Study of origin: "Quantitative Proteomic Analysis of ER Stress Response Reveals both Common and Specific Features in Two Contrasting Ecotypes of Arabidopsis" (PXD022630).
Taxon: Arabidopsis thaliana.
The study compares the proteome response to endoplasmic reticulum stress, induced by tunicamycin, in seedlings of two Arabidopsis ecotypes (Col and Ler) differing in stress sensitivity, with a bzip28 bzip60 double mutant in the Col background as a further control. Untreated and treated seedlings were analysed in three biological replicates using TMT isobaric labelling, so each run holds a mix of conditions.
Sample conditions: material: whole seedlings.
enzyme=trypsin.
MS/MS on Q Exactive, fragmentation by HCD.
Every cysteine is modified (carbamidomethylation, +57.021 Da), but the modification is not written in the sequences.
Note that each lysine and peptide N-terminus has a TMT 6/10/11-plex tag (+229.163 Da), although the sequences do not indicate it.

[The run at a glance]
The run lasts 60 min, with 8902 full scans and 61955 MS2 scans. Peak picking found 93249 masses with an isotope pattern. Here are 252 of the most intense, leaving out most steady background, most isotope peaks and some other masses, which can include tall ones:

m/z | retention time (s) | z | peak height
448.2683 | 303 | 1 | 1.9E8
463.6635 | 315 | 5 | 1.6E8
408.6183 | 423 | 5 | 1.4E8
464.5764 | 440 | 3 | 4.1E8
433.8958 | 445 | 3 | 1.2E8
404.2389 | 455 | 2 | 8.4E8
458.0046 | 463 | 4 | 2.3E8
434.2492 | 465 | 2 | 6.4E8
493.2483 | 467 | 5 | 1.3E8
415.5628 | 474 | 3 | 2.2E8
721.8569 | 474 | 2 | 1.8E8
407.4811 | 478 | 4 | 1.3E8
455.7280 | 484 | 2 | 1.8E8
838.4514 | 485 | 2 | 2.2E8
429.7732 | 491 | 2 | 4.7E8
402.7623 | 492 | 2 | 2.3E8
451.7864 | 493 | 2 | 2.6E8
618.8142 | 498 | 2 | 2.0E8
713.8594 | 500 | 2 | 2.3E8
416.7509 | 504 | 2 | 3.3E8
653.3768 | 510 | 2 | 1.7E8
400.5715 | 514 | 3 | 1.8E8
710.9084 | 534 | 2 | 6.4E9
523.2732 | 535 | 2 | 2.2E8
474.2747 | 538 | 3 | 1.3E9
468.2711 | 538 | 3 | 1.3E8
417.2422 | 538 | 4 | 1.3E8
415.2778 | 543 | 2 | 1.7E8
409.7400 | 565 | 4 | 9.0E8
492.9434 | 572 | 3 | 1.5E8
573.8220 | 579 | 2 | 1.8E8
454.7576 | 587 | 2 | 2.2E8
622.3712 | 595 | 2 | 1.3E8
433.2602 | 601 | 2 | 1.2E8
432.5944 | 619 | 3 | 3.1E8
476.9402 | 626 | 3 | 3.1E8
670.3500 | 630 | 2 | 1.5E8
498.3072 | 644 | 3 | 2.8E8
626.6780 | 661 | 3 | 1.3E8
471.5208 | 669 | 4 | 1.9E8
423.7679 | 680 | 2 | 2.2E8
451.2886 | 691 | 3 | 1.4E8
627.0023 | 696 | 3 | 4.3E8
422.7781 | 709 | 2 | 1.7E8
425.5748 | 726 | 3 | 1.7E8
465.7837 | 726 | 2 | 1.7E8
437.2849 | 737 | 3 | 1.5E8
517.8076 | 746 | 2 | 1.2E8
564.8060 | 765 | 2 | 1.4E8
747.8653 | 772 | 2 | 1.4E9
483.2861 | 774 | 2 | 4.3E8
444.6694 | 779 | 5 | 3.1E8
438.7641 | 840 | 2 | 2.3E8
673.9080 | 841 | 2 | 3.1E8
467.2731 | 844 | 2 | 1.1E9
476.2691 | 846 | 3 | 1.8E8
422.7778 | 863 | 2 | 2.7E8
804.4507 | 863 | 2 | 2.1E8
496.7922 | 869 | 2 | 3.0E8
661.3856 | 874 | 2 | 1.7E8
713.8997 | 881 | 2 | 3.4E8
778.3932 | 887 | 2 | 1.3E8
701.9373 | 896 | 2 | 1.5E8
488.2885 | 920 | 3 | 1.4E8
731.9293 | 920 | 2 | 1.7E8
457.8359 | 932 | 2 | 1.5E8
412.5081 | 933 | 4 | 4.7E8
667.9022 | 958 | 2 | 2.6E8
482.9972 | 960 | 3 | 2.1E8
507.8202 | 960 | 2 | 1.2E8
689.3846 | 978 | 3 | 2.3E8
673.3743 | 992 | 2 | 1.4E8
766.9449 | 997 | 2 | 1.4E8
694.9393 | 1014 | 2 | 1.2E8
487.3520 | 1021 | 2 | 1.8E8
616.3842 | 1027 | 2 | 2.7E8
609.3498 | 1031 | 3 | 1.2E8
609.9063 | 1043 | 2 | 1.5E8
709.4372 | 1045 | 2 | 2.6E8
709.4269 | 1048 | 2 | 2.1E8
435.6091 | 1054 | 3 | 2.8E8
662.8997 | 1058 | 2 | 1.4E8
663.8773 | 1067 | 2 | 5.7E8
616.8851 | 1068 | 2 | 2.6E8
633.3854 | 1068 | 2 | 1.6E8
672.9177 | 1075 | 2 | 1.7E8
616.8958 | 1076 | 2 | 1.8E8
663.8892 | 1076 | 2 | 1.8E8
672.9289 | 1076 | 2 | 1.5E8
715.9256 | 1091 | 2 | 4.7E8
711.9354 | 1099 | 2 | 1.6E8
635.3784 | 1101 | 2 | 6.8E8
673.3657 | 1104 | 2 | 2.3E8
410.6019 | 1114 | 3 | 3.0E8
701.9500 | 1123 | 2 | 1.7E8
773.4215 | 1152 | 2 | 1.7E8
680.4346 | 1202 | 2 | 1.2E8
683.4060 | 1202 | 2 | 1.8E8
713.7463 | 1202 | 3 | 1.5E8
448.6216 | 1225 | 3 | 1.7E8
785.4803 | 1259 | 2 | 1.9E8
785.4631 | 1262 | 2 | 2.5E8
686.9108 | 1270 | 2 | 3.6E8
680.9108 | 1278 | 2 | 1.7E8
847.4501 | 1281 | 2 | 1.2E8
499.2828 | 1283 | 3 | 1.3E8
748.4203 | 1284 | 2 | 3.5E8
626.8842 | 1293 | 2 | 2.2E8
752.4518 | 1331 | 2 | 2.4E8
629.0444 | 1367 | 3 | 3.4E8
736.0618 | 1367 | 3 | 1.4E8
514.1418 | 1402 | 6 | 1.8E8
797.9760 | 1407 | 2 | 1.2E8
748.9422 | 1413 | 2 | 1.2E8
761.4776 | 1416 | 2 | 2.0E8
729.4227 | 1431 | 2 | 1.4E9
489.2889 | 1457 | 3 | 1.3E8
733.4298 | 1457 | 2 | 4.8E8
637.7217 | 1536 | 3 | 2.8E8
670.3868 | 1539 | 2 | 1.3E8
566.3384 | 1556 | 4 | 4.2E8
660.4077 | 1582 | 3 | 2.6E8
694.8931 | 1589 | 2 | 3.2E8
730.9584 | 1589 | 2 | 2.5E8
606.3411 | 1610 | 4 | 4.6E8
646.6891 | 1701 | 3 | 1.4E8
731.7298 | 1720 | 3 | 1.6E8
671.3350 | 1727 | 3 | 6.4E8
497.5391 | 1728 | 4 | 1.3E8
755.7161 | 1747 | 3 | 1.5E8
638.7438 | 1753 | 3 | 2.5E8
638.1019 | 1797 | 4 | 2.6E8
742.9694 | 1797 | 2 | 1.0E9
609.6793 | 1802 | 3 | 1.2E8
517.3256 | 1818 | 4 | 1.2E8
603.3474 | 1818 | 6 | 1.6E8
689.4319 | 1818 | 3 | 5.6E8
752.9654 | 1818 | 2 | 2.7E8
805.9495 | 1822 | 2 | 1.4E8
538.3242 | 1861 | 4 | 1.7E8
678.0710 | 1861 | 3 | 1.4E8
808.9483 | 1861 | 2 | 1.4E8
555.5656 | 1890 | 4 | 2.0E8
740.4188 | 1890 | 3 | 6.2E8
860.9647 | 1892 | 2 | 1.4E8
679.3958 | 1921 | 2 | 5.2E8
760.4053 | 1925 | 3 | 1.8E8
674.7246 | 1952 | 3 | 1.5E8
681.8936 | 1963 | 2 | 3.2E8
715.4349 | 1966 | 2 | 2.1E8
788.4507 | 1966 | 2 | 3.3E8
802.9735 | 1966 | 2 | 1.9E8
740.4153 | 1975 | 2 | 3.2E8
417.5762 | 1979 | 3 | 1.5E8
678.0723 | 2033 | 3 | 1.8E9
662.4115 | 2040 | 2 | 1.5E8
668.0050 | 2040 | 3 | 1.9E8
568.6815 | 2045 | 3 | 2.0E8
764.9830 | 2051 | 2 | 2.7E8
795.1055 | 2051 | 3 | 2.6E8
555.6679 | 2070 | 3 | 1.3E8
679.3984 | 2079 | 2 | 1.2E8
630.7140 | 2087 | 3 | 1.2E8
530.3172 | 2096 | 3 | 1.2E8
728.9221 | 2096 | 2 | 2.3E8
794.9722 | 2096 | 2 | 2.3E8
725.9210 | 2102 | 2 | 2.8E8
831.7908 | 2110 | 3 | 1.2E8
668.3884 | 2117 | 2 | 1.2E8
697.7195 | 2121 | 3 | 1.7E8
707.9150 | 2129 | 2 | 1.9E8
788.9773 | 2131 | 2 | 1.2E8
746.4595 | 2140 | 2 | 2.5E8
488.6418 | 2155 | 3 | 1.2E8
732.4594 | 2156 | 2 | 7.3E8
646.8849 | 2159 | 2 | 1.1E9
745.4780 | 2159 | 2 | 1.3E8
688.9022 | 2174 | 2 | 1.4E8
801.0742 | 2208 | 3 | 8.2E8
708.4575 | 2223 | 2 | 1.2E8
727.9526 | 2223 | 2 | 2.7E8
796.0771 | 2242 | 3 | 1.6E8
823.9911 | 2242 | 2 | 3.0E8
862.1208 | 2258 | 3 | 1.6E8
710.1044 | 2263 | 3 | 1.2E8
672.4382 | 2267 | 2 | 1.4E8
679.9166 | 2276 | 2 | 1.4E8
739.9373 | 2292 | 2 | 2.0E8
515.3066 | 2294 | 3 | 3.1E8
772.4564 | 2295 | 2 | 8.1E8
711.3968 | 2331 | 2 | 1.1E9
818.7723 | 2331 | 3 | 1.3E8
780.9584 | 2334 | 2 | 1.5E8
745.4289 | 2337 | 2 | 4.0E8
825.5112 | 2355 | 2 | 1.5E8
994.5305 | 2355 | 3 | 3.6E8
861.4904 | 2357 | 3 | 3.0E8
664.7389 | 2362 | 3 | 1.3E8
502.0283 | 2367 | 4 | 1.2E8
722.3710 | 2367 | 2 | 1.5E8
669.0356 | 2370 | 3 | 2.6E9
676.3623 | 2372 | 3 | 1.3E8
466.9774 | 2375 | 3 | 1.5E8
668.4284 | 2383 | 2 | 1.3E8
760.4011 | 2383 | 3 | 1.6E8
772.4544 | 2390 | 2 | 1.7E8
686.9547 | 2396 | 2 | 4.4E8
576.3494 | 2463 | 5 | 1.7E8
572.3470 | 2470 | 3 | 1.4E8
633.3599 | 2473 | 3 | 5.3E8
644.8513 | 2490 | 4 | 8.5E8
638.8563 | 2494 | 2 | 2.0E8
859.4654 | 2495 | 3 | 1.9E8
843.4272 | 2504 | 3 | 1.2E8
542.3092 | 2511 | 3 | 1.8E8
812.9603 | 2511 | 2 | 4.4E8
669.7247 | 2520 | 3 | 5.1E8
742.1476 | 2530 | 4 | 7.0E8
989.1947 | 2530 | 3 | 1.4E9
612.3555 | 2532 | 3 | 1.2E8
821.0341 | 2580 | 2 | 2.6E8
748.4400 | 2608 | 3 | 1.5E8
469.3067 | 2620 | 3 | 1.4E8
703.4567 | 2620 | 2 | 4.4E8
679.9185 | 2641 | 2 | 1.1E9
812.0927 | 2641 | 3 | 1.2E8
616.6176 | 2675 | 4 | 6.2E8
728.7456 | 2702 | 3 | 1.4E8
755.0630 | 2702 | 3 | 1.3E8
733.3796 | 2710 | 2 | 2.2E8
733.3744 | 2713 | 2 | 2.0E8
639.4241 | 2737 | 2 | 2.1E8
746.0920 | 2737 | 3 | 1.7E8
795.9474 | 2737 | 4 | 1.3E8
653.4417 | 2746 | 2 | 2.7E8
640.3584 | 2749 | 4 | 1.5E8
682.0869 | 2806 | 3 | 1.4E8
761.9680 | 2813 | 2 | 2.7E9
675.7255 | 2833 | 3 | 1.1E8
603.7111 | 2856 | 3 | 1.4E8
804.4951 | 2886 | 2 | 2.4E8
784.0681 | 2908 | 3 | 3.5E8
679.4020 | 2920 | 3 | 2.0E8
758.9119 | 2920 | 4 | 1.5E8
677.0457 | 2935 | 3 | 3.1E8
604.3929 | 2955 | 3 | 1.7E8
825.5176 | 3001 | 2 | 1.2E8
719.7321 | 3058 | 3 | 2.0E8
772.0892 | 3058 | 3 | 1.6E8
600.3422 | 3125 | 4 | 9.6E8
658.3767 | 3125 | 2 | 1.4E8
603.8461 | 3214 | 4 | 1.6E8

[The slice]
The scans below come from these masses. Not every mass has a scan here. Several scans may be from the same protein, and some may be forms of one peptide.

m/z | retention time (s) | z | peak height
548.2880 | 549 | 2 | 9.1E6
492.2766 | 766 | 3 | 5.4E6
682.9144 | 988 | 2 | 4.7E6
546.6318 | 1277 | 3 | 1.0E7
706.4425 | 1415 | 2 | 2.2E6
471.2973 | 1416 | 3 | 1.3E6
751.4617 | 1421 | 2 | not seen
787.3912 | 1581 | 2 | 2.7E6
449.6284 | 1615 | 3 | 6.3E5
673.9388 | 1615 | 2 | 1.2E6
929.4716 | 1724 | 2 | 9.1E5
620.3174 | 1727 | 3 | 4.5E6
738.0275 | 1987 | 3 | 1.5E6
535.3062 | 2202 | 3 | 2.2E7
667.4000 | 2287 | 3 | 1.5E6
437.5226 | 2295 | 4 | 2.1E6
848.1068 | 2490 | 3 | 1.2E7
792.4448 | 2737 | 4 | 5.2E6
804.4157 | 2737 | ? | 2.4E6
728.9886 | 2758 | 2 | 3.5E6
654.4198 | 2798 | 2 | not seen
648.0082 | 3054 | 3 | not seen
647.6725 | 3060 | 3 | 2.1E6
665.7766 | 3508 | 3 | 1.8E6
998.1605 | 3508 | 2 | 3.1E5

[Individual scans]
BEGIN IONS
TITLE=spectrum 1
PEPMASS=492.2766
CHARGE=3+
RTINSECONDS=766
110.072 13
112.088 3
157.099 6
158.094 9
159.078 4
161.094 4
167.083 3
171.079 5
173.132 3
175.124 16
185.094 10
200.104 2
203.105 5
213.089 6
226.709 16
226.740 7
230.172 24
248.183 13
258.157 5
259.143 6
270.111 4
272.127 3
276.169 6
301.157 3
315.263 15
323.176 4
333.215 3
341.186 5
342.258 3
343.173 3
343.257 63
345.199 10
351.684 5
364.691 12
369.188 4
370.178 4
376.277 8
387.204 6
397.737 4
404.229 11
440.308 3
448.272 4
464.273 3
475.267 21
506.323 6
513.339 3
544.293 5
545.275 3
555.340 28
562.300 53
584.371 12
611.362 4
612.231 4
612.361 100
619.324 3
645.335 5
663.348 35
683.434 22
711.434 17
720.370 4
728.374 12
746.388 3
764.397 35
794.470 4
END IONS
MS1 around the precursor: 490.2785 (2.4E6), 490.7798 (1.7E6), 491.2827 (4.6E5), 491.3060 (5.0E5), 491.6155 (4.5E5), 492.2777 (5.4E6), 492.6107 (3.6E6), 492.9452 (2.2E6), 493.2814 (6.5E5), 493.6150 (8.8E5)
Peak labels: 112.09 -> Imm-R-NH3, 157.10 -> int. GV, 158.09 -> y1-NH3, 159.08 -> int. SA, 175.12 -> y1, 185.09 -> int. PN[Deamidated]-CO, 200.10 -> int. AQ, 203.11 -> int. TT, 213.09 -> int. PN[Deamidated], 230.17 -> intact tag, 258.16 -> y2-H2O, 259.14 -> y2-NH3, 270.11 -> int. PN[Deamidated]G, 272.13 -> int. N[Deamidated]GV, 276.17 -> y2, 301.16 -> int. AQT, 315.26 -> a1, 323.18 -> y6-H2O(2+), 343.26 -> b1, 387.20 -> y3-NH3, 404.23 -> y3, 440.31 -> b2, 475.27 -> y4, 544.29 -> y5-H2O, 545.28 -> y5-NH3, 555.34 -> b3, 562.30 -> y5, 584.37 -> a4, 612.36 -> b4, 645.34 -> y6-H2O, 663.35 -> y6, 683.43 -> a5, 711.43 -> b5, 746.39 -> y7-H2O, 764.40 -> y7, 794.47 -> b6-H2O
Interpretation: LPN[Deamidated]GVTTSAQTR
Probability: 0.90
Not ruled out: -
Source protein: Ferredoxin--nitrite reductase, chloroplastic (NIR1, Q39161)

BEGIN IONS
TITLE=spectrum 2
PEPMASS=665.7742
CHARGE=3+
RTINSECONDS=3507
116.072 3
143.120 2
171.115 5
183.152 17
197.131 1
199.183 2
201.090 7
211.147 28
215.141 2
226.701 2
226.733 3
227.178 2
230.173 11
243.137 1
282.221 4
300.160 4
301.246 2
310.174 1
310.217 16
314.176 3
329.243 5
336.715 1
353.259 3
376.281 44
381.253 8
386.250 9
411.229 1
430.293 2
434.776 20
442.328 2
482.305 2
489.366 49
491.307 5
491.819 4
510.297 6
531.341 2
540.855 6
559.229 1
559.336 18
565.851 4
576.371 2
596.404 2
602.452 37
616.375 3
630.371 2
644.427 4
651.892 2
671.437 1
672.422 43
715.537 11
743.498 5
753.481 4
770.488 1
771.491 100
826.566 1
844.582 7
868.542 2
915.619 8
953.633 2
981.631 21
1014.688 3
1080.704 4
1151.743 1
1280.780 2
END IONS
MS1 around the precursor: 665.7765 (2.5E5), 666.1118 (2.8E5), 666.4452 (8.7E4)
Peak labels: 143.12 -> int. VA-CO, 171.12 -> int. VA, 183.15 -> int. PL-CO, 197.13 -> int. VP, 199.18 -> int. IL-CO, 201.09 -> int. AE, 211.15 -> int. PL, 215.14 -> int. EL-CO, 227.18 -> int. IL, 230.17 -> intact tag, 243.14 -> int. EL, 300.16 -> int. VAE, 301.25 -> a1, 310.22 -> int. LVP, 314.18 -> int. AEI, 329.24 -> b1, 376.28 -> y1, 381.25 -> int. PLVA, 430.29 -> b2, 489.37 -> y2, 510.30 -> int. PLVAE, 531.34 -> a3, 559.34 -> b3, 602.45 -> y3, 644.43 -> a4, 672.42 -> b4, 715.54 -> y4, 743.50 -> a5, 753.48 -> b5-H2O, 771.49 -> b5, 826.57 -> y5-H2O, 844.58 -> y5, 868.54 -> b6, 915.62 -> y6, 953.63 -> a7, 981.63 -> b7, 1014.69 -> y7, 1080.70 -> b8, 1151.74 -> b9, 1280.78 -> b10
Interpretation: VTELVPLVAEILIK
Probability: 0.99
Not ruled out: -
Source protein: Ferredoxin--nitrite reductase, chloroplastic (NIR1, Q39161)

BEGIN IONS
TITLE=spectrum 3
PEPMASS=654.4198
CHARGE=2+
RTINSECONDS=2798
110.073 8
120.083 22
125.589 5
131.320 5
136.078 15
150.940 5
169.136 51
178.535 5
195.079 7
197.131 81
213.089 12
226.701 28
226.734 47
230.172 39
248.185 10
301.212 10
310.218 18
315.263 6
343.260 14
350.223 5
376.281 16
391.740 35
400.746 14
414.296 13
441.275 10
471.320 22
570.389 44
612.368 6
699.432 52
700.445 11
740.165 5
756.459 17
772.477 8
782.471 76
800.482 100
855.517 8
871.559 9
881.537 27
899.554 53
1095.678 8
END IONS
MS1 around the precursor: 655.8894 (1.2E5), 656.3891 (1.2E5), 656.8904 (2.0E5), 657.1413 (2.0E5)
Peak labels: -
Interpretation: no confident match

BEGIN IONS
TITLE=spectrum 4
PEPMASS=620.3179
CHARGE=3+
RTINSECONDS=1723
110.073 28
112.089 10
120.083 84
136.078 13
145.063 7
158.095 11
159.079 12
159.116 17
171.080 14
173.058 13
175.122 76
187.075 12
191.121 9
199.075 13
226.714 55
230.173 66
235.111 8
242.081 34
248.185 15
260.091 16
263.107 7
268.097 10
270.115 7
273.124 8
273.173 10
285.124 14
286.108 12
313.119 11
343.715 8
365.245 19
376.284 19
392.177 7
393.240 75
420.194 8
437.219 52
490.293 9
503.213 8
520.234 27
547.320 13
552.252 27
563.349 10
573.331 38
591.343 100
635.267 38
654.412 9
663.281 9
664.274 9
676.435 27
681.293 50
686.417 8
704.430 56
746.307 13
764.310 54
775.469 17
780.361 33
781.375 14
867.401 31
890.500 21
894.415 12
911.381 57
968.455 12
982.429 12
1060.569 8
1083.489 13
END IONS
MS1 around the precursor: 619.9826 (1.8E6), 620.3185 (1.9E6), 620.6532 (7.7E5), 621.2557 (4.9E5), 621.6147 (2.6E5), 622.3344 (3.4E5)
Peak labels: 112.09 -> Imm-R-NH3, 120.08 -> Imm-F, 136.08 -> Imm-Y, 158.10 -> y1-NH3, 159.08 -> int. AD-CO, 175.12 -> y1, 187.08 -> int. AD, 230.17 -> intact tag, 235.11 -> int. DF-CO, 263.11 -> int. DF, 273.12 -> y2-NH3, 365.25 -> a1, 393.24 -> b1, 420.19 -> y3-NH3, 437.22 -> y3, 490.29 -> b2, 552.25 -> y4, 563.35 -> a3, 573.33 -> b3-H2O, 591.34 -> b3, 663.28 -> y5-H2O, 664.27 -> y5-NH3, 676.44 -> a4, 681.29 -> y5, 686.42 -> b4-H2O, 704.43 -> b4, 775.47 -> b5, 780.36 -> y6, 781.38 -> y6 iso1, 867.40 -> y7, 890.50 -> b6, 968.46 -> y8, 1060.57 -> b8-H2O, 1083.49 -> y9
Interpretation: YPTIADTSVEDFDR via the M+1 peak
Probability: 0.99
Not ruled out: -
Source protein: hypothetical protein (AXX17_At3g03390, A0A178V543)

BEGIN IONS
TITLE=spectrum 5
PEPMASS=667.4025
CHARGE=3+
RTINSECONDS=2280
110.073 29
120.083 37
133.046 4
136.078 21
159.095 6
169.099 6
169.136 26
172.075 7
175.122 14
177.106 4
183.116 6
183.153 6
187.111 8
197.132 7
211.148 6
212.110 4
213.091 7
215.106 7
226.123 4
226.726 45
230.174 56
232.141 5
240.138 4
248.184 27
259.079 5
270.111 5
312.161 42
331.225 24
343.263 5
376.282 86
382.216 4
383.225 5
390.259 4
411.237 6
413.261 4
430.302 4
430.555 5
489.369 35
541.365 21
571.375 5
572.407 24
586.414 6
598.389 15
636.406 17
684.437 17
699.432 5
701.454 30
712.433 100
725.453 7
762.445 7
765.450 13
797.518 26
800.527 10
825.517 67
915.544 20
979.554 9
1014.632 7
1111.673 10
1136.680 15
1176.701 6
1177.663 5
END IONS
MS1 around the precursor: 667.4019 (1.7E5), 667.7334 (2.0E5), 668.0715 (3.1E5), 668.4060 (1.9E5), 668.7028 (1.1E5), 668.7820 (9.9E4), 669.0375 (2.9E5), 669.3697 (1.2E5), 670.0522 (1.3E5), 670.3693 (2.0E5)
Peak labels: 230.17 -> intact tag, 312.16 -> int. PVD, 331.23 -> b1, 376.28 -> y1, 382.22 -> int. PIGN, 383.23 -> y4(2+), 411.24 -> int. PVDV, 489.37 -> y2, 541.37 -> b3, 572.41 -> y3-CH4SO, 598.39 -> b4, 636.41 -> y3, 684.44 -> a5, 701.45 -> y4-CH4SO, 712.43 -> b5, 765.45 -> y4, 797.52 -> a6, 800.53 -> y5-CH4SO, 825.52 -> b6, 915.54 -> y6-CH4SO, 979.55 -> y6, 1014.63 -> y7-CH4SO, 1111.67 -> y8-CH4SO, 1136.68 -> b9
Interpretation: TPIGNLPVDVEM[Oxidation]IK
Probability: 0.99
Not ruled out: -
Source protein: AmmeMemoRadiSam system protein B (At2g25280, Q9SIR5)

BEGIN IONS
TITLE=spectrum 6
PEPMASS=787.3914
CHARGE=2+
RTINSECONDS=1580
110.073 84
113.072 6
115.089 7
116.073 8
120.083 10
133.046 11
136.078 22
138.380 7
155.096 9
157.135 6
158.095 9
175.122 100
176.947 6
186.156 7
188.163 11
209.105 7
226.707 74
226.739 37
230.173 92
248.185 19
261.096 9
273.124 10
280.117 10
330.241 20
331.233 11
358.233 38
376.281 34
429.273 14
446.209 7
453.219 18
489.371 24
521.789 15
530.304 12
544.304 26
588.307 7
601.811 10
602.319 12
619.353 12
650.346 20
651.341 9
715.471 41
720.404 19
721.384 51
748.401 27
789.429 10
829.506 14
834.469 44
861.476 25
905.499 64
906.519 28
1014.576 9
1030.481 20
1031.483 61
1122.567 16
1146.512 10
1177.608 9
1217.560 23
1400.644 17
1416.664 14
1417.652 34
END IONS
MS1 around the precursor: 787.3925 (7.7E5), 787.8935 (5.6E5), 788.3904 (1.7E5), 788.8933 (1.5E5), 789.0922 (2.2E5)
Peak labels: 120.08 -> Imm-F, 136.08 -> Imm-Y, 158.10 -> y1-NH3, 175.12 -> y1, 230.17 -> intact tag, 273.12 -> y2-NH3, 330.24 -> a1, 358.23 -> b1, 429.27 -> b2, 453.22 -> y3, 544.30 -> b3, 720.40 -> a5, 748.40 -> b5, 861.48 -> b6, 1030.48 -> y8
Interpretation: QADGFLMEYDR
Probability: 0.99
Not ruled out: -
Source protein: Prolamin-like domain-containing protein (AN1_LOCUS24443, A0A654G7U9)

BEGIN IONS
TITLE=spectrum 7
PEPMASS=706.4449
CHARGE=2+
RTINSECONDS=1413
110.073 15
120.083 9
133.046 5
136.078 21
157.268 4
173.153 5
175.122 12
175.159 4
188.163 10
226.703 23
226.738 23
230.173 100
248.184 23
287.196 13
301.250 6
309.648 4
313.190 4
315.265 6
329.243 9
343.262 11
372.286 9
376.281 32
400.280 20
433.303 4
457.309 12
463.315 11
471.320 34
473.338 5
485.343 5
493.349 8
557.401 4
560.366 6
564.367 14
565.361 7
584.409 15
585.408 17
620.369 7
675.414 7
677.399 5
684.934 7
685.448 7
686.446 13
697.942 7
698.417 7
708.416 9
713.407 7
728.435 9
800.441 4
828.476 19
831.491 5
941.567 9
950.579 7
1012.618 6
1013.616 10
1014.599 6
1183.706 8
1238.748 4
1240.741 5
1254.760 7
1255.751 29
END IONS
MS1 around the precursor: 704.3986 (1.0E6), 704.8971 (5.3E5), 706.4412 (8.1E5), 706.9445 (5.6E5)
Peak labels: 136.08 -> Imm-Y, 230.17 -> intact tag, 287.20 -> b1, 372.29 -> a2, 376.28 -> y1, 400.28 -> b2, 463.32 -> y2, 471.32 -> b3, 564.37 -> y3, 565.36 -> y3 iso1, 584.41 -> b4, 685.45 -> b5, 697.94 -> precursor-NH3(2+), 828.48 -> y5, 941.57 -> y6, 1012.62 -> y7
Interpretation: GLAITYTSK
Probability: 0.99
Not ruled out: -
Source protein: Beta-fructofuranosidase, insoluble isoenzyme CWINV1 (CWINV1, Q43866)

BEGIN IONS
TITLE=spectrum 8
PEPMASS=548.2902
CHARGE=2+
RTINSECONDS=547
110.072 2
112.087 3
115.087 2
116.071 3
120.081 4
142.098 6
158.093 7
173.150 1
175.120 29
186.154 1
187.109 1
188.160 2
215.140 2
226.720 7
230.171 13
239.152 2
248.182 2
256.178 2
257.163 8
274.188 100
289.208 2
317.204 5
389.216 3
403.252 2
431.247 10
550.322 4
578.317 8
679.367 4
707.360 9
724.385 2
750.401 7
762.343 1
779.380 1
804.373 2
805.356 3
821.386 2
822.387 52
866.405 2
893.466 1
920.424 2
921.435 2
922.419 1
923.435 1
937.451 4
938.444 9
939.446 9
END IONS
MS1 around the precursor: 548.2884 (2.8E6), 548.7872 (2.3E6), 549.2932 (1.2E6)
Peak labels: 112.09 -> Imm-R-NH3, 120.08 -> Imm-F, 158.09 -> y1-NH3, 175.12 -> y1, 230.17 -> intact tag, 256.18 -> y2-H2O, 257.16 -> y2-NH3, 274.19 -> y2, 289.21 -> a1, 317.20 -> b1, 389.22 -> y3, 403.25 -> a2, 431.25 -> b2, 550.32 -> a3, 578.32 -> b3, 679.37 -> a4, 707.36 -> b4, 762.34 -> y6-NH3, 804.37 -> b5-H2O, 805.36 -> b5-NH3, 822.39 -> b5
Interpretation: SNFEDVR
Probability: 0.99
Not ruled out: -
Source protein: Dihydrolipoyllysine-residue acetyltransferase component 1 of pyruvate dehydrogenase complex, mitochondrial (LTA3, Q0WQF7)

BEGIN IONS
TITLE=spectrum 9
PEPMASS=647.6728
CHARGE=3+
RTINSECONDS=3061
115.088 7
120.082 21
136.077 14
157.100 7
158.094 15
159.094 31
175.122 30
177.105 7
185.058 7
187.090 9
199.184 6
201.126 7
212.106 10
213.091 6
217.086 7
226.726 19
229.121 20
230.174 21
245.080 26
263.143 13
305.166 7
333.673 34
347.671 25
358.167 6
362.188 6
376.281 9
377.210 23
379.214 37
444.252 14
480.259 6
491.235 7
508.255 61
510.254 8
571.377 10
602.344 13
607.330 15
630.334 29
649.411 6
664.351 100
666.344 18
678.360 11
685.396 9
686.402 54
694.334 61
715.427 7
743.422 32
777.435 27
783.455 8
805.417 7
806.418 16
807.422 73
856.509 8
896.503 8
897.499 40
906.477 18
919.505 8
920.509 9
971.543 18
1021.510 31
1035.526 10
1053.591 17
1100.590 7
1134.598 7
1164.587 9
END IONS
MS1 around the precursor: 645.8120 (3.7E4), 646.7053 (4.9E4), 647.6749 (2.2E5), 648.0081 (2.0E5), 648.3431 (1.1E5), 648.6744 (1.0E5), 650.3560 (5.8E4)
Peak labels: 120.08 -> Imm-F, 157.10 -> int. GV, 158.09 -> y1-NH3, 159.09 -> Imm-W, 175.12 -> y1, 201.13 -> int. ID-CO, 217.09 -> int. DE-CO, 229.12 -> int. ID, 230.17 -> intact tag, 245.08 -> int. DE, 305.17 -> y2-NH3, 358.17 -> int. IDE, 362.19 -> y3-NH3, 377.21 -> b1, 379.21 -> y3, 444.25 -> b2-CH4SO, 480.26 -> a2, 491.24 -> y4-NH3, 508.26 -> b2, 607.33 -> y5, 630.33 -> b3-CH4SO, 664.35 -> y6, 666.34 -> a3, 694.33 -> b3, 743.42 -> b4-CH4SO, 777.44 -> y7, 807.42 -> b4, 856.51 -> b5-CH4SO, 906.48 -> y8, 920.51 -> b5, 971.54 -> b6-CH4SO, 1021.51 -> y9, 1035.53 -> b6, 1100.59 -> b7-CH4SO, 1134.60 -> y10, 1164.59 -> b7
Interpretation: M[Oxidation]MWLIDELGVEGFR
Probability: 0.95
Not ruled out: -
Source protein: Ferredoxin--nitrite reductase, chloroplastic (NIR1, Q39161)

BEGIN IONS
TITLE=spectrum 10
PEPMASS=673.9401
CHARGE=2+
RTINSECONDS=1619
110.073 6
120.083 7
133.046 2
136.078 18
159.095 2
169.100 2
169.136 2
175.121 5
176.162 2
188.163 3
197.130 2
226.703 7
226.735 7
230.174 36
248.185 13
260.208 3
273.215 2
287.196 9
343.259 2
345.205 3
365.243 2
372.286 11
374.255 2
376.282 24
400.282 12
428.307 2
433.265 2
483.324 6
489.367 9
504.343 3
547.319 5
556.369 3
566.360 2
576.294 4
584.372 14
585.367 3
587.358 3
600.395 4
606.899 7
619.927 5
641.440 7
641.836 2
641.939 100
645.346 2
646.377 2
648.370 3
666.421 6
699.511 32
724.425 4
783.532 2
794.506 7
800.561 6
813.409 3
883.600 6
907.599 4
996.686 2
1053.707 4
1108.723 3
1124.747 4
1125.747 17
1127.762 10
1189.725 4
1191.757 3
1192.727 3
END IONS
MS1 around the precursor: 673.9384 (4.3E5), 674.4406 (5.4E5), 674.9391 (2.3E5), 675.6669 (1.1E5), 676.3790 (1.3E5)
Peak labels: 230.17 -> intact tag, 287.20 -> b1, 372.29 -> a2, 376.28 -> y1, 400.28 -> b2, 483.32 -> b3-CH4SO, 489.37 -> y2, 547.32 -> b3, 584.37 -> b4-CH4SO, 585.37 -> b4-CH4SO iso1, 641.94 -> precursor-CH4SO(2+), 648.37 -> b4, 699.51 -> y4, 783.53 -> y5-NH3, 794.51 -> b6-CH4SO, 800.56 -> y5, 883.60 -> y6-CH4SO, 907.60 -> b7-CH4SO, 996.69 -> y7-CH4SO
Interpretation: GLM[Oxidation]TPIIK
Probability: 0.99
Not ruled out: -
Source protein: Dihydrolipoyllysine-residue acetyltransferase component 1 of pyruvate dehydrogenase complex, mitochondrial (LTA3, Q0WQF7)

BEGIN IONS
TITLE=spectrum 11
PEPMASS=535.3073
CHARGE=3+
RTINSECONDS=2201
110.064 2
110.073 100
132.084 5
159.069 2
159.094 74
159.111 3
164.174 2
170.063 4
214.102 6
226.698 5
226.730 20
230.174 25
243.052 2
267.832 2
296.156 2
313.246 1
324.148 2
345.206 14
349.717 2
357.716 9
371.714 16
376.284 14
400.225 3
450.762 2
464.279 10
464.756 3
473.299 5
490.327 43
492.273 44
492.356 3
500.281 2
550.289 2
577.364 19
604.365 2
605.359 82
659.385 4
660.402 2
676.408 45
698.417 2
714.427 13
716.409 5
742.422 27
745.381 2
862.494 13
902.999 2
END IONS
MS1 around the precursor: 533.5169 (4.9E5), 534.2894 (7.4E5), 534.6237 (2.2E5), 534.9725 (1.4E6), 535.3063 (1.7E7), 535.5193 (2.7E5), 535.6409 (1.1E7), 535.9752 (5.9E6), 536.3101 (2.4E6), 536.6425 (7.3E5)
Peak labels: 110.07 -> Imm-H, 159.09 -> Imm-W, 230.17 -> intact tag, 296.16 -> int. HW-CO, 324.15 -> int. HW, 345.21 -> b1, 371.71 -> b4(2+), 376.28 -> y1, 464.28 -> a2, 464.76 -> b5(2+), 473.30 -> y2-NH3, 490.33 -> y2, 492.27 -> b2, 500.28 -> y5(2+), 577.36 -> a3, 605.36 -> b3, 659.39 -> y3-NH3, 676.41 -> y3, 714.43 -> a4, 742.42 -> b4, 862.49 -> y4
Interpretation: DFLHWWNK
Probability: 0.99
Not ruled out: -
Source protein: NADH dehydrogenase [ubiquinone] iron-sulfur protein 7, mitochondrial (At5g11770, Q42577)

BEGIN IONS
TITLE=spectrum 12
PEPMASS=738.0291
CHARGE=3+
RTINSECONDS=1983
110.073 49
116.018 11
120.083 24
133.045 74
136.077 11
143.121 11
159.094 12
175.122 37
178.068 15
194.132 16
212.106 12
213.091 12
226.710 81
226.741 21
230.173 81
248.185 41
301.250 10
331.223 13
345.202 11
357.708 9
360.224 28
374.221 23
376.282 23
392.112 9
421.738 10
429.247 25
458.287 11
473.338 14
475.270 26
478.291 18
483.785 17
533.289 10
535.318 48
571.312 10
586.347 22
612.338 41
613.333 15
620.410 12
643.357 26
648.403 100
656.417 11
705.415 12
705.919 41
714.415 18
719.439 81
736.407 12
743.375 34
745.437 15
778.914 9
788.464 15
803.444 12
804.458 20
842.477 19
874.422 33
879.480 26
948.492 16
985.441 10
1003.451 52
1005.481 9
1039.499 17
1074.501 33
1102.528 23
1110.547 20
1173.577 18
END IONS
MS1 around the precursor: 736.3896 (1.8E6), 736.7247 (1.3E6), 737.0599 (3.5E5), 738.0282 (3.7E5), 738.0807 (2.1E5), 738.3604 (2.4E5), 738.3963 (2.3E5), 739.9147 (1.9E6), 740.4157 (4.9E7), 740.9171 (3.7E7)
Peak labels: 110.07 -> Imm-H, 120.08 -> Imm-F, 133.05 -> Imm-C(cam), 175.12 -> y1, 230.17 -> intact tag, 331.22 -> b1, 374.22 -> y4, 392.11 -> int. ACC, 475.27 -> y5, 478.29 -> b2, 535.32 -> b3, 612.34 -> y6, 613.33 -> y6 iso1, 620.41 -> a4, 648.40 -> b4, 719.44 -> b5, 743.38 -> y7, 874.42 -> y8, 879.48 -> b6, 985.44 -> y9-H2O, 1003.45 -> y9, 1039.50 -> b7, 1102.53 -> y10, 1110.55 -> b8, 1173.58 -> y11
Interpretation: TFGLACCAVEMMHTGAAR
Probability: 0.99
Not ruled out: -
Source protein: NADH dehydrogenase [ubiquinone] iron-sulfur protein 7, mitochondrial (At5g11770, Q42577)

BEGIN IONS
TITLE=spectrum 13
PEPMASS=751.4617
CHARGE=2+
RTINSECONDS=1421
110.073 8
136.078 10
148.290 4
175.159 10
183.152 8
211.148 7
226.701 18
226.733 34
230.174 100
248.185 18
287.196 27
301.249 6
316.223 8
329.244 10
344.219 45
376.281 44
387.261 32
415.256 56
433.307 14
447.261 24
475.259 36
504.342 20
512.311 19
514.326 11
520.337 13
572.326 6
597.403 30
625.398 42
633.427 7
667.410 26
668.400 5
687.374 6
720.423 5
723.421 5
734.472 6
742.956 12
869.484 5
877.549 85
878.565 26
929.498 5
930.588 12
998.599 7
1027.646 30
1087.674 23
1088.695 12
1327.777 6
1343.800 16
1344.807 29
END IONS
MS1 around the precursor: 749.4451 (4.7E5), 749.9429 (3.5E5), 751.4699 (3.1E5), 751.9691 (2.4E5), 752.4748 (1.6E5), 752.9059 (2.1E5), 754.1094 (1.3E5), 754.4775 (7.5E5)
Peak labels: 230.17 -> intact tag, 316.22 -> a1, 344.22 -> b1, 376.28 -> y1, 433.31 -> y2, 447.26 -> a2, 475.26 -> b2, 514.33 -> y8(2+), 520.34 -> y3, 572.33 -> b3, 633.43 -> y4, 734.47 -> y5, 742.96 -> precursor-NH3(2+), 869.48 -> b6, 930.59 -> y7, 1027.65 -> y8
Interpretation: NMPPVTISGK
Probability: 0.99
Not ruled out: -
Source protein: Monocopper oxidase-like protein SKU5 (SKU5, Q9SU40)

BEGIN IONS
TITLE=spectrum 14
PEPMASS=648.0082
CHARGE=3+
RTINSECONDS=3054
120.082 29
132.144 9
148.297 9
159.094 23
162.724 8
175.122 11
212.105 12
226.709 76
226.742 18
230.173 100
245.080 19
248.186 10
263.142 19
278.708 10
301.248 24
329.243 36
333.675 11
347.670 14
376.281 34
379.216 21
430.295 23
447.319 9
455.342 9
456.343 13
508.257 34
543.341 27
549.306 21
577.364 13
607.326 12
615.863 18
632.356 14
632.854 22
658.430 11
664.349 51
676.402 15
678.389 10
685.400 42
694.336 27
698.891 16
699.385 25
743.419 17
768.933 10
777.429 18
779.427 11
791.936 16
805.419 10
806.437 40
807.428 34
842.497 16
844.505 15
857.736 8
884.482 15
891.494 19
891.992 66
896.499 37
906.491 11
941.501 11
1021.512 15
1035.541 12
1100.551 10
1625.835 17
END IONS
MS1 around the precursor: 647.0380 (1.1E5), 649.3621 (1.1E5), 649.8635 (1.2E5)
Peak labels: 120.08 -> Imm-F, 159.09 -> Imm-W, 175.12 -> y1, 230.17 -> intact tag, 379.22 -> y3, 508.26 -> b2, 607.33 -> y5, 664.35 -> y6, 694.34 -> b3, 743.42 -> b4-CH4SO, 777.43 -> y7, 779.43 -> a4, 807.43 -> b4, 906.49 -> y8, 1021.51 -> y9, 1035.54 -> b6
Interpretation: M[Oxidation]MWLIDELGVEGFR via the M+1 peak
Probability: 0.50
Not ruled out: MM[Oxidation]WLIDELGVEGFR via the M+1 peak [0.50]
Localization is not certain.
Source protein: Ferredoxin--nitrite reductase, chloroplastic (NIR1, Q39161)

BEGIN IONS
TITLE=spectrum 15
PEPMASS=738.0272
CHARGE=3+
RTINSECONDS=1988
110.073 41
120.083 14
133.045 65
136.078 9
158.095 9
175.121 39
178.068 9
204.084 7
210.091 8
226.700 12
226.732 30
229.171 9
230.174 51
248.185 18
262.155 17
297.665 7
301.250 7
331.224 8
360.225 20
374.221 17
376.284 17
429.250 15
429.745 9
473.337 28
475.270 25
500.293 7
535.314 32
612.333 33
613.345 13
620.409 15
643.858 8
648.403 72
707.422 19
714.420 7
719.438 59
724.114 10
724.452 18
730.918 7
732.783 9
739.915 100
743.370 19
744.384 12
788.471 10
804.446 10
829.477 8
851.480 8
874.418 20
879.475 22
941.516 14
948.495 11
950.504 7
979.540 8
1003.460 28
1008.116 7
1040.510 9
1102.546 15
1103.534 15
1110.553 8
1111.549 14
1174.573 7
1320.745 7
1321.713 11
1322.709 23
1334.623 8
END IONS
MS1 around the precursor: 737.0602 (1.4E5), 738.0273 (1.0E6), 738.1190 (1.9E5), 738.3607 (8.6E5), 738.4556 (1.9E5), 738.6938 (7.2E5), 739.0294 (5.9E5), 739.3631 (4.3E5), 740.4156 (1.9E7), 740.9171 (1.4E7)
The same precursor as scan 12 and at about the same time. Shared peaks include that scan's y1, y4, y5, y6, y7, y8, y9 and y10.
Peak labels: 110.07 -> Imm-H, 120.08 -> Imm-F, 133.05 -> Imm-C(cam), 158.10 -> y1-NH3, 175.12 -> y1, 230.17 -> intact tag, 297.67 -> y6-H2O(2+), 331.22 -> b1, 374.22 -> y4, 475.27 -> y5, 535.31 -> b3, 612.33 -> y6, 613.35 -> y6 iso1, 620.41 -> a4, 648.40 -> b4, 719.44 -> b5, 743.37 -> y7, 744.38 -> y7 iso1, 851.48 -> a6, 874.42 -> y8, 879.48 -> b6, 1003.46 -> y9, 1102.55 -> y10, 1103.53 -> y10 iso1, 1110.55 -> b8
Interpretation: TFGLACCAVEMMHTGAAR
Probability: 0.99
Not ruled out: -
Source protein: NADH dehydrogenase [ubiquinone] iron-sulfur protein 7, mitochondrial (At5g11770, Q42577)

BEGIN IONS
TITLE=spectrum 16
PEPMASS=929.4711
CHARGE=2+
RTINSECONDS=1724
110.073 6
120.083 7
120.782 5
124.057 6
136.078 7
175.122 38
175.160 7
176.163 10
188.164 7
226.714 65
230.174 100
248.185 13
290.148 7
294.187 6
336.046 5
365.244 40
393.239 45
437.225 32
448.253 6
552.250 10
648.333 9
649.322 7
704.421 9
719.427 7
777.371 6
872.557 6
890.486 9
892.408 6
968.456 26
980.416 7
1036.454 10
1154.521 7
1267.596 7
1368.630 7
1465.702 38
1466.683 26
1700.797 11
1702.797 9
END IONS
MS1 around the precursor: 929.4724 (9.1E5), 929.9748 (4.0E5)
Peak labels: 120.08 -> Imm-F, 136.08 -> Imm-Y, 175.12 -> y1, 230.17 -> intact tag, 290.15 -> y2, 365.24 -> a1, 393.24 -> b1, 437.23 -> y3, 552.25 -> y4, 704.42 -> b4, 890.49 -> b6, 968.46 -> y8, 1154.52 -> y10, 1267.60 -> y11, 1368.63 -> y12, 1465.70 -> y13, 1466.68 -> y13 iso1
Interpretation: YPTIADTSVEDFDR
Probability: 0.99
Not ruled out: -
Source protein: hypothetical protein (AXX17_At3g03390, A0A178V543)

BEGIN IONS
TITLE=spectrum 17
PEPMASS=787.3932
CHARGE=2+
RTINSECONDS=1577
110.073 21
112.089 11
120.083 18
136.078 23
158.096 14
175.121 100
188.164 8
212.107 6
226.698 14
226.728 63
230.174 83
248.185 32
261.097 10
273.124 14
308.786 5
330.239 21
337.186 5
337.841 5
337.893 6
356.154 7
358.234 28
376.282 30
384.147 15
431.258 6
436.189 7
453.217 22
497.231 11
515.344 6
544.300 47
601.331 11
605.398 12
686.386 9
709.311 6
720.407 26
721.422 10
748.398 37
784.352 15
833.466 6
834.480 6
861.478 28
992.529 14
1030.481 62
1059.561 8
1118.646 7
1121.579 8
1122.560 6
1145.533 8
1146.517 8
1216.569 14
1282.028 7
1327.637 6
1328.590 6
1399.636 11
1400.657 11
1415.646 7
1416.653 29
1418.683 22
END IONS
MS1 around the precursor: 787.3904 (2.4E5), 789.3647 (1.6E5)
The same precursor as scan 6 and at about the same time. Recurring here: that scan's b1, b3, b5, b6, y1, y3 and y8.
Peak labels: 112.09 -> Imm-R-NH3, 120.08 -> Imm-F, 136.08 -> Imm-Y, 158.10 -> y1-NH3, 175.12 -> y1, 230.17 -> intact tag, 261.10 -> int. ME, 273.12 -> y2-NH3, 330.24 -> a1, 358.23 -> b1, 436.19 -> y3-NH3, 453.22 -> y3, 544.30 -> b3, 601.33 -> b4, 720.41 -> a5, 721.42 -> a5 iso1, 748.40 -> b5, 861.48 -> b6, 992.53 -> b7, 1030.48 -> y8, 1121.58 -> b8, 1145.53 -> y9, 1216.57 -> y10, 1399.64 -> b10, 1400.66 -> b10 iso1
Interpretation: QADGFLMEYDR
Probability: 0.99
Not ruled out: -
Source protein: Prolamin-like domain-containing protein (AN1_LOCUS24443, A0A654G7U9)

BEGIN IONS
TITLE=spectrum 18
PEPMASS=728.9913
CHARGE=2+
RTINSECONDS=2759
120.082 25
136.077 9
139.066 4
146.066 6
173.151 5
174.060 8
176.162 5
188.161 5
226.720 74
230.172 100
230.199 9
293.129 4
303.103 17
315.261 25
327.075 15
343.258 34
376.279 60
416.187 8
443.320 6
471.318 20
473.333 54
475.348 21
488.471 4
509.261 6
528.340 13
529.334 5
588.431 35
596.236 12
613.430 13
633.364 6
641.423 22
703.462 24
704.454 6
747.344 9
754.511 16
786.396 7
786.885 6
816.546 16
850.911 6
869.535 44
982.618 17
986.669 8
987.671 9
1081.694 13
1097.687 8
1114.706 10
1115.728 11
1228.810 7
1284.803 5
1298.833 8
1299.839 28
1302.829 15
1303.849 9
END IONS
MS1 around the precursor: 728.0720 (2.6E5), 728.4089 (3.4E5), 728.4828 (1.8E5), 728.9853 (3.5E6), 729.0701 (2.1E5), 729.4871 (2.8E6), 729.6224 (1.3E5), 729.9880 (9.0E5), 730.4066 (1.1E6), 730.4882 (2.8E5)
Peak labels: 230.17 -> intact tag, 315.26 -> a1, 343.26 -> b1, 376.28 -> y1, 443.32 -> a2, 471.32 -> b2, 475.35 -> y2, 528.34 -> b3, 588.43 -> y3, 613.43 -> a4, 641.42 -> b4, 703.46 -> y4, 704.45 -> y4 iso1, 754.51 -> b5, 816.55 -> y5, 869.54 -> b6, 982.62 -> b7, 1081.69 -> b8, 1097.69 -> y8-NH3, 1114.71 -> y8, 1115.73 -> y8 iso1
Interpretation: IQGLIDLVK
Probability: 0.99
Not ruled out: -
Source protein: Plant UBX domain-containing protein 1 (PUX1, Q9LK22)

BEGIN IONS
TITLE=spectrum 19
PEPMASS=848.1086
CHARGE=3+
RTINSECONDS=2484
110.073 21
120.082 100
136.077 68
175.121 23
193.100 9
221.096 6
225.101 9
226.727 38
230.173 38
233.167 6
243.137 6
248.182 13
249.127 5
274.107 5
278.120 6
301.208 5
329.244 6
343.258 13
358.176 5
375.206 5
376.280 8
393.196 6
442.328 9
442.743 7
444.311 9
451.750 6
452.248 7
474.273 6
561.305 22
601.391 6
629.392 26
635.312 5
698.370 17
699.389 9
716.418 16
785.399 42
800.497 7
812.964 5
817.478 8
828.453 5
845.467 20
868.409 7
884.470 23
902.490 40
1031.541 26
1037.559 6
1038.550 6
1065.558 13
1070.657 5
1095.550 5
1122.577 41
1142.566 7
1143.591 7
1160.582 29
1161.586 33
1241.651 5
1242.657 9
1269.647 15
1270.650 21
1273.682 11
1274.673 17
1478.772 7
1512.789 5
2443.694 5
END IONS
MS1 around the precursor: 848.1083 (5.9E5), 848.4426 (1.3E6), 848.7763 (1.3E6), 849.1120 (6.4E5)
Peak labels: 110.07 -> Imm-H, 120.08 -> Imm-F, 136.08 -> Imm-Y, 175.12 -> y1, 193.10 -> int. GY-CO, 221.10 -> int. GY, 225.10 -> int. SH, 230.17 -> intact tag, 243.14 -> int. IE, 274.11 -> int. SEG, 278.12 -> int. GYG, 343.26 -> b1, 358.18 -> y3-NH3, 375.21 -> y3, 442.74 -> y8(2+), 444.31 -> b2, 474.27 -> y4, 561.31 -> y5, 601.39 -> a4, 629.39 -> b4, 698.37 -> y6, 699.39 -> b5-NH3, 716.42 -> b5, 785.40 -> y7, 817.48 -> a6, 845.47 -> b6, 884.47 -> y8, 902.49 -> b7, 1031.54 -> y9, 1037.56 -> a8, 1038.55 -> a8 iso1, 1065.56 -> b8, 1122.58 -> b9, 1142.57 -> y10-H2O, 1160.58 -> y10, 1161.59 -> y10 iso1, 1241.65 -> a10, 1269.65 -> b10, 1270.65 -> b10 iso1, 1273.68 -> y11, 1274.67 -> y11 iso1
Interpretation: LTGQSEGYGFIEFVSHSVAER
Probability: 0.99
Not ruled out: -
Source protein: Polyadenylate-binding protein RBP45A (RBP45A, Q9FPJ8)

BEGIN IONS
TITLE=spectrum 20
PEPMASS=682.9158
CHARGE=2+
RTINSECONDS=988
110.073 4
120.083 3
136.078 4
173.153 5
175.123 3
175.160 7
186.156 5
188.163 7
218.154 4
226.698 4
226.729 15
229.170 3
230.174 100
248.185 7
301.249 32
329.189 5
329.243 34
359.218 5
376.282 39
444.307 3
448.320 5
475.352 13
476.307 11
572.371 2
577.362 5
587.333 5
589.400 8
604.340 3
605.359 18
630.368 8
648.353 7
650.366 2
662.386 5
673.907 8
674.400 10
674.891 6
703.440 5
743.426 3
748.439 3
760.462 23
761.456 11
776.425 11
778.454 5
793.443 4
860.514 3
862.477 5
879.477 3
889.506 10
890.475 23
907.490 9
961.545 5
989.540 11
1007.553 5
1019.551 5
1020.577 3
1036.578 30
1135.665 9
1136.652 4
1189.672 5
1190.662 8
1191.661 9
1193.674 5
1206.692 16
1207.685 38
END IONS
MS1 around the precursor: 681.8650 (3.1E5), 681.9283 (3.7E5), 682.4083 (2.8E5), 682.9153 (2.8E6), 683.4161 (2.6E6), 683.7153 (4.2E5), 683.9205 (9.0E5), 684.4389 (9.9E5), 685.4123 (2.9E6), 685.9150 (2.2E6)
Peak labels: 120.08 -> Imm-F, 230.17 -> intact tag, 301.25 -> a1, 329.24 -> b1, 376.28 -> y1, 448.32 -> a2, 475.35 -> y2, 572.37 -> y3-NH3, 577.36 -> a3, 589.40 -> y3, 605.36 -> b3, 662.39 -> b4, 673.91 -> precursor-H2O(2+), 674.40 -> precursor-NH3(2+), 674.89 -> precursor-NH3(2+) iso1, 703.44 -> y4, 748.44 -> a5, 760.46 -> y5, 761.46 -> y5 iso1, 776.43 -> b5, 862.48 -> a6, 889.51 -> y6, 890.48 -> b6, 961.55 -> a7, 989.54 -> b7, 1019.55 -> y7-NH3, 1036.58 -> y7
Interpretation: VFEGNNVK
Probability: 0.99
Not ruled out: -
Source protein: AmmeMemoRadiSam system protein B (At2g25280, Q9SIR5)

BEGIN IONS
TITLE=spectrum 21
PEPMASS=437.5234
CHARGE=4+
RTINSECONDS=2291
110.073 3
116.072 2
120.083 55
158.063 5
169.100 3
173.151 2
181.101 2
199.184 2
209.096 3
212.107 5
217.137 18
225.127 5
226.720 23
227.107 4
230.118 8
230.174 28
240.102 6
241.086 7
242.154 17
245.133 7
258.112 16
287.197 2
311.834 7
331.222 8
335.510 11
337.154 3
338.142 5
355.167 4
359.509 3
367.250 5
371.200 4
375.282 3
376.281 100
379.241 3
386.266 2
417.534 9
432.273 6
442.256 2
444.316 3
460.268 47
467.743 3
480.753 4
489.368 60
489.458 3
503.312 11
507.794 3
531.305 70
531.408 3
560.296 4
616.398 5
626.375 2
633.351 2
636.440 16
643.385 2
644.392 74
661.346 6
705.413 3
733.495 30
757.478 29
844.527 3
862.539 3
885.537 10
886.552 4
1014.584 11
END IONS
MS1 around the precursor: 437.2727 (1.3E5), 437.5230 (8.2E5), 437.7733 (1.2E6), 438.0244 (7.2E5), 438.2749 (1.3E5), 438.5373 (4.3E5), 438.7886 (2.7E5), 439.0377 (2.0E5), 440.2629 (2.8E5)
Peak labels: 120.08 -> Imm-F, 209.10 -> int. EP-H2O, 217.14 -> int. PF-CO, 227.11 -> int. EP, 230.12 -> int. QE-CO, 230.17 -> intact tag, 240.10 -> int. QE-H2O, 242.15 -> int. LQ, 245.13 -> int. PF, 258.11 -> int. QE, 331.22 -> b1, 337.15 -> int. QEP-H2O, 355.17 -> int. QEP, 367.25 -> y4(2+), 371.20 -> int. LQE, 376.28 -> y1, 432.27 -> a2, 442.26 -> b2-H2O, 460.27 -> b2, 489.37 -> y2, 503.31 -> a3, 531.31 -> b3, 616.40 -> a4, 636.44 -> y3, 644.39 -> b4, 733.50 -> y4, 757.48 -> b5, 844.53 -> y5-H2O, 862.54 -> y5, 885.54 -> b6, 886.55 -> b6 iso1, 1014.58 -> b7
Interpretation: TEALLQEPFLK
Probability: 0.99
Not ruled out: -
Source protein: Ferredoxin--nitrite reductase, chloroplastic (NIR1, Q39161)

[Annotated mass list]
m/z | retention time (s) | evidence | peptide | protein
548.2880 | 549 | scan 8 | SNFEDVR | LTA3
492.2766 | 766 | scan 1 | LPN[Deamidated]GVTTSAQTR | NIR1
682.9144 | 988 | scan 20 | VFEGNNVK | AmmeMemoRadiSam system protein B (Q9SIR5)
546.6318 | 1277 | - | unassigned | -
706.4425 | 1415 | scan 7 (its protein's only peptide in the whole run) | GLAITYTSK | CWINV1 (rests on one peptide)
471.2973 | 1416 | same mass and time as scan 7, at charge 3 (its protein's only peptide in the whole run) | GLAITYTSK | CWINV1 (rests on one peptide)
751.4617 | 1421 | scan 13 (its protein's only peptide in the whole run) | NMPPVTISGK | SKU5 (rests on one peptide)
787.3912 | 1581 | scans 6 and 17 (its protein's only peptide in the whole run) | QADGFLMEYDR | Prolamin-like domain-containing protein (A0A654G7U9) (rests on one peptide)
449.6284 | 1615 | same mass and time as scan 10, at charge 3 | GLM[Oxidation]TPIIK | LTA3
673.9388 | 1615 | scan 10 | GLM[Oxidation]TPIIK | LTA3
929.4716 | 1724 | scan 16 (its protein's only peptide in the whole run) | YPTIADTSVEDFDR | hypothetical protein (A0A178V543) (rests on one peptide)
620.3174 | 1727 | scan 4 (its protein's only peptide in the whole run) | YPTIADTSVEDFDR via the M+1 peak | hypothetical protein (A0A178V543) (rests on one peptide)
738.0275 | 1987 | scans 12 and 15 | TFGLACCAVEMMHTGAAR | At5g11770
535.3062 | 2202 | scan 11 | DFLHWWNK | At5g11770
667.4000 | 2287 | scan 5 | TPIGNLPVDVEM[Oxidation]IK | AmmeMemoRadiSam system protein B (Q9SIR5)
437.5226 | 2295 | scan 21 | TEALLQEPFLK | NIR1
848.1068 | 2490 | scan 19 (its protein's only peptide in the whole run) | LTGQSEGYGFIEFVSHSVAER | RBP45A (rests on one peptide)
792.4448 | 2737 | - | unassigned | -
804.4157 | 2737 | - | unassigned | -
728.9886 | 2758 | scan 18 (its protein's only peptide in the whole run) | IQGLIDLVK | PUX1 (rests on one peptide)
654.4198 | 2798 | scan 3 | unassigned | -
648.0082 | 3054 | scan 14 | M[Oxidation]MWLIDELGVEGFR via the M+1 peak (site uncertain) | NIR1
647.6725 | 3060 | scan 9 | M[Oxidation]MWLIDELGVEGFR | NIR1
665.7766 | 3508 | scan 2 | VTELVPLVAEILIK | NIR1
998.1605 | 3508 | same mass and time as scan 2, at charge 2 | VTELVPLVAEILIK | NIR1

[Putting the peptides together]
- Scans 1, 2, 9, 14 and 21: 4 peptides of Ferredoxin--nitrite reductase, chloroplastic (NIR1, Q39161). These scans cover residues 135-146, 333-346, 437-447 and 559-572 of its 586 residues.
- Scans 5 and 20: 2 peptides of AmmeMemoRadiSam system protein B (At2g25280, Q9SIR5). These scans cover residues 96-109 and 141-148 of its 291 residues.
- Scans 8 and 10: 2 peptides of Dihydrolipoyllysine-residue acetyltransferase component 1 of pyruvate dehydrogenase complex, mitochondrial (LTA3, Q0WQF7). These scans cover residues 507-514 and 627-633 of its 637 residues.
- Scans 11, 12 and 15: 2 peptides of NADH dehydrogenase [ubiquinone] iron-sulfur protein 7, mitochondrial (At5g11770, Q42577). These scans cover residues 88-105 and 211-218 of its 218 residues.